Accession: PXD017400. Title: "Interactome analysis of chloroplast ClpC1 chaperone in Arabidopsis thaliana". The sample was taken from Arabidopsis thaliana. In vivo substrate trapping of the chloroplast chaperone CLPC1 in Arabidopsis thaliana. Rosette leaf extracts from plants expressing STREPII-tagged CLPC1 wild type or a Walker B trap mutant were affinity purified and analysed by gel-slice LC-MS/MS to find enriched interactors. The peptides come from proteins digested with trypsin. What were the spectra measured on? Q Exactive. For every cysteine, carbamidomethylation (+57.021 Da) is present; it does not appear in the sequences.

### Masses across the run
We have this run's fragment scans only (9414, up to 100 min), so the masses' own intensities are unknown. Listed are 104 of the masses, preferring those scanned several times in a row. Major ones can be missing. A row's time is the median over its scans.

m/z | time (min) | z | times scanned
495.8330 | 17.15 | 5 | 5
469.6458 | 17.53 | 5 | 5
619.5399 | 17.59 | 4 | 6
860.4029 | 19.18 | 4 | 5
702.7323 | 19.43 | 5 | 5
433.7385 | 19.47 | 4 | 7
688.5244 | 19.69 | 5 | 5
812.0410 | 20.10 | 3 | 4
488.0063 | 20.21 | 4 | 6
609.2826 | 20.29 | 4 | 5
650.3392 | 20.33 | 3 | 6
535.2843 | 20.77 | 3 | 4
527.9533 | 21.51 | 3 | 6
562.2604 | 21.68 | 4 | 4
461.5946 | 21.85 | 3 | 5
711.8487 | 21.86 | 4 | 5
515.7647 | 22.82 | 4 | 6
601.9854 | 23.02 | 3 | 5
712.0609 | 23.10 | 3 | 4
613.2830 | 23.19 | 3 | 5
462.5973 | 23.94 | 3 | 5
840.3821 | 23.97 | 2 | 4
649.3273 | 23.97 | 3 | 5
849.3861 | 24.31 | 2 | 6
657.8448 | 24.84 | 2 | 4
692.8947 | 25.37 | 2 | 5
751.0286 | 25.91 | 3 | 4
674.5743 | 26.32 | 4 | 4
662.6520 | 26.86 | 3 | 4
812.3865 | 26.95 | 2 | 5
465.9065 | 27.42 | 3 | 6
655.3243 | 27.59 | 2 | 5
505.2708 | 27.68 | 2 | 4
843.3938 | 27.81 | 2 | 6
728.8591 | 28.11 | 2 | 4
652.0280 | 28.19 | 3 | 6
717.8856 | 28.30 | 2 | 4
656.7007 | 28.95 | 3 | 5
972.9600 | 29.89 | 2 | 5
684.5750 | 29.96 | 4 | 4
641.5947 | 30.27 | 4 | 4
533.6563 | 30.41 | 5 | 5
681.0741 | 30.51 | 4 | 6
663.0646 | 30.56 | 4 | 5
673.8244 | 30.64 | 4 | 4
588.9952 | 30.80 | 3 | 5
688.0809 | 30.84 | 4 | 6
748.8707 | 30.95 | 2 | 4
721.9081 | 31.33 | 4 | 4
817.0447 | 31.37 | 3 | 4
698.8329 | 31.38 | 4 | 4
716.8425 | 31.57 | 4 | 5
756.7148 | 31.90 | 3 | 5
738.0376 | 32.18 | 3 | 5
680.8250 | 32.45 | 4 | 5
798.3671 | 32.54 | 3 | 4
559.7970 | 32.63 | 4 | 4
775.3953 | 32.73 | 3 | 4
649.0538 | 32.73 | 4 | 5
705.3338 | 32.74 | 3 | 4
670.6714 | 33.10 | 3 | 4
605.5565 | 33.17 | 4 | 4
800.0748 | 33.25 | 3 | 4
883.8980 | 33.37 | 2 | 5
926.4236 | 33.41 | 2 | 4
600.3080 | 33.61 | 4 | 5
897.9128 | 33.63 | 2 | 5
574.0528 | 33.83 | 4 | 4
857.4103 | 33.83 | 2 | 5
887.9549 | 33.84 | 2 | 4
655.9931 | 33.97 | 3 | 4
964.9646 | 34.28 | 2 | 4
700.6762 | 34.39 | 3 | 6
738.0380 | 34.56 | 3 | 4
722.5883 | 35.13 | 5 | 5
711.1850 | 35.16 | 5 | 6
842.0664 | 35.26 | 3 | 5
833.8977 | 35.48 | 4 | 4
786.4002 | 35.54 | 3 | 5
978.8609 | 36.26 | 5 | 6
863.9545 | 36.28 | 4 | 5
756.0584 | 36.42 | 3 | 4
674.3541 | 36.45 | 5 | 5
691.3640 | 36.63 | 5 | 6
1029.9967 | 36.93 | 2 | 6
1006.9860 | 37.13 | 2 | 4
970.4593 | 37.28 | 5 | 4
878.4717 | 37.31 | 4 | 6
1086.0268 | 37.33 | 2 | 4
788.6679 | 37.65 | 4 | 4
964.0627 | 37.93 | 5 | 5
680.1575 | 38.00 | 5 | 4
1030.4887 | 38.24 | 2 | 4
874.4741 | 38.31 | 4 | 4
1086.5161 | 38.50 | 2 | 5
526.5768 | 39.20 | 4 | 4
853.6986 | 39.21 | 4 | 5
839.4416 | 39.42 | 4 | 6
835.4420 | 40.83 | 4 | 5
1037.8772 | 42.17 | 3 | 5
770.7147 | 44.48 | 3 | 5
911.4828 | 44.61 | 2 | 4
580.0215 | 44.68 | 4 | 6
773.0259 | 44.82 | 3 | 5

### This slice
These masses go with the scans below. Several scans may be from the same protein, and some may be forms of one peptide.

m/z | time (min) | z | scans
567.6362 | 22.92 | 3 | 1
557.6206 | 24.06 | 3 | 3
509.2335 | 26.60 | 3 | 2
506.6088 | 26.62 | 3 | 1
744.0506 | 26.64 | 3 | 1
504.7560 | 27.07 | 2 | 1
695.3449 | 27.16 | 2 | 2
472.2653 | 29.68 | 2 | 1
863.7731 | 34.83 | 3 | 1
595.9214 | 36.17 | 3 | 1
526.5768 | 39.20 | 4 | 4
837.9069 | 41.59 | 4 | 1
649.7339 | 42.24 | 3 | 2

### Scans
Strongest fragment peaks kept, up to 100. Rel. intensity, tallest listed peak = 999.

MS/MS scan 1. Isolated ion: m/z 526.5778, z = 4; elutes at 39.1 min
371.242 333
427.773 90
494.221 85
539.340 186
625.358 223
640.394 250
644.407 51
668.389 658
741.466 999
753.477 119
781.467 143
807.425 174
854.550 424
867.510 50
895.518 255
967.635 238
Possible peptides:
1. IRPPGFINLQILPELVKR | 90%
Fragment assignments:
427.773: y7^2
539.340: y9-H2O^2
640.394: a6
644.407: y5
668.389: b6
741.466: y6
753.477: a7
781.467: b7
854.550: y7
895.518: b8
967.635: y8

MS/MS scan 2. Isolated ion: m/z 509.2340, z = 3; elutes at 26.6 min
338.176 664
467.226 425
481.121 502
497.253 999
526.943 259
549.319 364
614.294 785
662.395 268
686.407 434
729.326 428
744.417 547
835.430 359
Possible peptides:
1. RNPEWNDFEYR | 99%
Fragment assignments:
338.176: y2
467.226: y3
497.253: b4
614.294: y4
729.326: y5

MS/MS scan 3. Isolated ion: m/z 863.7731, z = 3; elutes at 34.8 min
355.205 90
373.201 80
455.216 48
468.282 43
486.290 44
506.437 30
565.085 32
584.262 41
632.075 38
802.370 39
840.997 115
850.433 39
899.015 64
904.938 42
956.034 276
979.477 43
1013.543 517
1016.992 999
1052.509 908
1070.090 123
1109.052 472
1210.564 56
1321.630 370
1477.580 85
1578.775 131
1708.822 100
Possible peptides:
1. ASTLIAPEVEEKGGEVEDFEQLAK | 90%
Fragment assignments:
455.216: internal PEVE
468.282: b5-H2O
486.290: b5
850.433: y7
979.477: y8
1016.992: y18^2
1052.509: y19^2
1109.052: y20^2
1321.630: y12
1578.775: y14

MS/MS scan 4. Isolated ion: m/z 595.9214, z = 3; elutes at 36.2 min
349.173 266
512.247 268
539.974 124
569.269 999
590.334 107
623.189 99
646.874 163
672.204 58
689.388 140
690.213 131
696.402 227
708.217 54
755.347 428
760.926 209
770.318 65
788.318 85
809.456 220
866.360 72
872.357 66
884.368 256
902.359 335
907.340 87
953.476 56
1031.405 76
Possible peptides:
1. LVSWYDNEWGYSSR and an aluminium ion in place of three protons (+23.958 Da), position not fixed by the fragments | 40%
2. none of these | 60%
Fragment assignments:
512.247: y4
569.269: y5
755.347: y6
788.318: b6
902.359: b7
1031.405: b8

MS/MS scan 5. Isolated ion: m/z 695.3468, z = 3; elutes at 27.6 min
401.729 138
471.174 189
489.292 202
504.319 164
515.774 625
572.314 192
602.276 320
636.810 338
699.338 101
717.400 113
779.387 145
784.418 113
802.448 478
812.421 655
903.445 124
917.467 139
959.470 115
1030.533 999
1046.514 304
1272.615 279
Possible peptides:
1. KSAGEEPLPEEDPSNPIFK | 90%
Fragment assignments:
401.729: y7^2
471.174: internal PEED
504.319: y4
602.276: b6
636.810: y11^2
699.338: b7
784.418: a8
802.448: y7
812.421: b8
917.467: y8
1046.514: y9
1272.615: y11

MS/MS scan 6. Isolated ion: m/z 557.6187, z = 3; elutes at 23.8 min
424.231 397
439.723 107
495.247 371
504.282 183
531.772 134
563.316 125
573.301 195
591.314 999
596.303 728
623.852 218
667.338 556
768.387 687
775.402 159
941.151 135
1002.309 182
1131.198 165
Possible peptides:
1. DKLSFPSQTATAYNK | 90%
Fragment assignments:
439.723: y8-H2O^2
563.316: a5
573.301: b5-H2O
591.314: b5
596.303: y5
667.338: y6
768.387: y7
775.402: b7

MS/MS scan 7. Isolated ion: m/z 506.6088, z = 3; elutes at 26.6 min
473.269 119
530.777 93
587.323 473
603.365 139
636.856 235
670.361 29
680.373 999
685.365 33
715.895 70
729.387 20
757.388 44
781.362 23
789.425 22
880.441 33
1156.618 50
Possible peptides:
1. SASVLDRGEPIAFR | 99%
Fragment assignments:
473.269: y8^2
530.777: y9^2
587.323: y10^2
603.365: y5
636.856: y11^2
680.373: y12^2
715.895: y13^2
729.387: b7
789.425: y7
1156.618: y10-NH3

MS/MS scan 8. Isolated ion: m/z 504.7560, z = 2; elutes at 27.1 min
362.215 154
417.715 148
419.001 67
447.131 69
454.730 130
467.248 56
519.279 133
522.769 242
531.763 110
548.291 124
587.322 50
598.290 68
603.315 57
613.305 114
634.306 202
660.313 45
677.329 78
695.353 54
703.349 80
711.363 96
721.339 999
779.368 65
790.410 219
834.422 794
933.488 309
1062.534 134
Possible peptides: unknown

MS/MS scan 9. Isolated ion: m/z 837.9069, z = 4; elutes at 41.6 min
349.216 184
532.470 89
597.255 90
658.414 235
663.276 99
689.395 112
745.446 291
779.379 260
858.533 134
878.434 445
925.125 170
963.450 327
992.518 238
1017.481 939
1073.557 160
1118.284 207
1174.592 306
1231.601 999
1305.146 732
Possible peptides:
1. NAIYDYFDSNYSNKFEKFEDLSPIVTTK | 90%
Fragment assignments:
658.414: y6
745.446: y7
858.533: y8
1017.481: y25^3
1073.557: y18^2
1231.601: y21^2
1305.146: y22^2

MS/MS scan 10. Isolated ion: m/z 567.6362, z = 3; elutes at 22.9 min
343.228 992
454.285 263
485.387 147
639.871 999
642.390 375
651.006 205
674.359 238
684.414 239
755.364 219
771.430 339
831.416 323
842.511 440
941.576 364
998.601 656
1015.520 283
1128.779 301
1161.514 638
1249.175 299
Possible peptides:
1. AKEILMDESNVQPVK | 90%
Fragment assignments:
343.228: y3
684.414: y6
771.430: y7
1015.520: y9

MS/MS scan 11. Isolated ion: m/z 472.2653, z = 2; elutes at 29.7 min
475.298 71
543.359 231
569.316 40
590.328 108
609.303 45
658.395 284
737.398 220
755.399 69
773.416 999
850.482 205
Possible peptides:
1. GLDDALALR | 90%
Fragment assignments:
543.359: y5
658.395: y6
755.399: y7-H2O
773.416: y7

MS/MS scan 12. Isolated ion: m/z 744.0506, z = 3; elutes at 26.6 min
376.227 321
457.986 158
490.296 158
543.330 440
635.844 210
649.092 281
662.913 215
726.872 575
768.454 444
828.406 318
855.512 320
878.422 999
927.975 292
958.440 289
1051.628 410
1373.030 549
Possible peptides:
1. IYVVTDSGN(+0.98)DNPVSPKPGTLR | 45%
2. IYVVTDSGNDN(+0.98)PVSPKPGTLR | 40%
3. none of these | 15%
Positional isomers that this scan does not fully resolve.
Fragment assignments for the first candidate:
376.227: b3
543.330: y5
726.872: y14^2
855.512: y8
878.422: y17^2
927.975: y18^2
1051.628: y10

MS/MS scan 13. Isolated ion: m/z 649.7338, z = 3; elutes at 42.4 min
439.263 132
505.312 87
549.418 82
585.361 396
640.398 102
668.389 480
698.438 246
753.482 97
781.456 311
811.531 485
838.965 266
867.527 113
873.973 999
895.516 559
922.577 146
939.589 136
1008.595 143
Relative to scan 1, this peptide measures about 156.10 Da lighter. The peaks in common include scan 1's b6 and b8. Moved by the same mass: scan 1's y6 to 585.361 (y5 here), y7 to 698.438 (y6 here), y8 to 811.531 (y7 here).
Possible peptides:
1. IRPPGFINLQILPELVK | 90%
Fragment assignments:
585.361: y5
640.398: y11^2
668.389: b6
698.438: y6
811.531: y7
867.527: a8
895.516: b8
939.589: y8
1008.595: b9

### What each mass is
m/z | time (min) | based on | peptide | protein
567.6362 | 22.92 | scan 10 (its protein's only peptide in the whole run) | AKEILMDESNVQPVK | PP2A3 (or a close relative) (rests on one peptide)
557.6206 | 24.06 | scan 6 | DKLSFPSQTATAYNK | At5g10770
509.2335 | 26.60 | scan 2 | RNPEWNDFEYR | ndhH
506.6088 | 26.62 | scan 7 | SASVLDRGEPIAFR | At5g02890 (Q9LYZ6)
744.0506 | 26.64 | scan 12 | IYVVTDSGN(+0.98)DNPVSPKPGTLR (site uncertain) | At4g24780
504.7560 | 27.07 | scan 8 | unknown | -
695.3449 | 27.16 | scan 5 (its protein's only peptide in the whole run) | KSAGEEPLPEEDPSNPIFK | TIF3H1 (rests on one peptide)
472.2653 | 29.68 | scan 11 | GLDDALALR | PB1 domain-containing protein (A0A654EQW2)
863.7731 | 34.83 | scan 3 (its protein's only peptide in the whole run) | ASTLIAPEVEEKGGEVEDFEQLAK | APR2 (rests on one peptide)
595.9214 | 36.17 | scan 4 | LVSWYDNEWGYSSR plus an aluminium ion in place of three protons (+23.958 Da), site not determined (only a guess) | GAPC2 (or a close relative), if the peptide is right
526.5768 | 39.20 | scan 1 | IRPPGFINLQILPELVKR | ndhH
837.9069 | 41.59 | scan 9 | NAIYDYFDSNYSNKFEKFEDLSPIVTTK | At3g58140
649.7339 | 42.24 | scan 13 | IRPPGFINLQILPELVK | ndhH

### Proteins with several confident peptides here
- Scans 1, 2 and 13: 3 peptides of NAD(P)H-quinone oxidoreductase subunit H, chloroplastic (ndhH, P56753). These scans cover residues 299-309 and 354-371 of its 393 residues.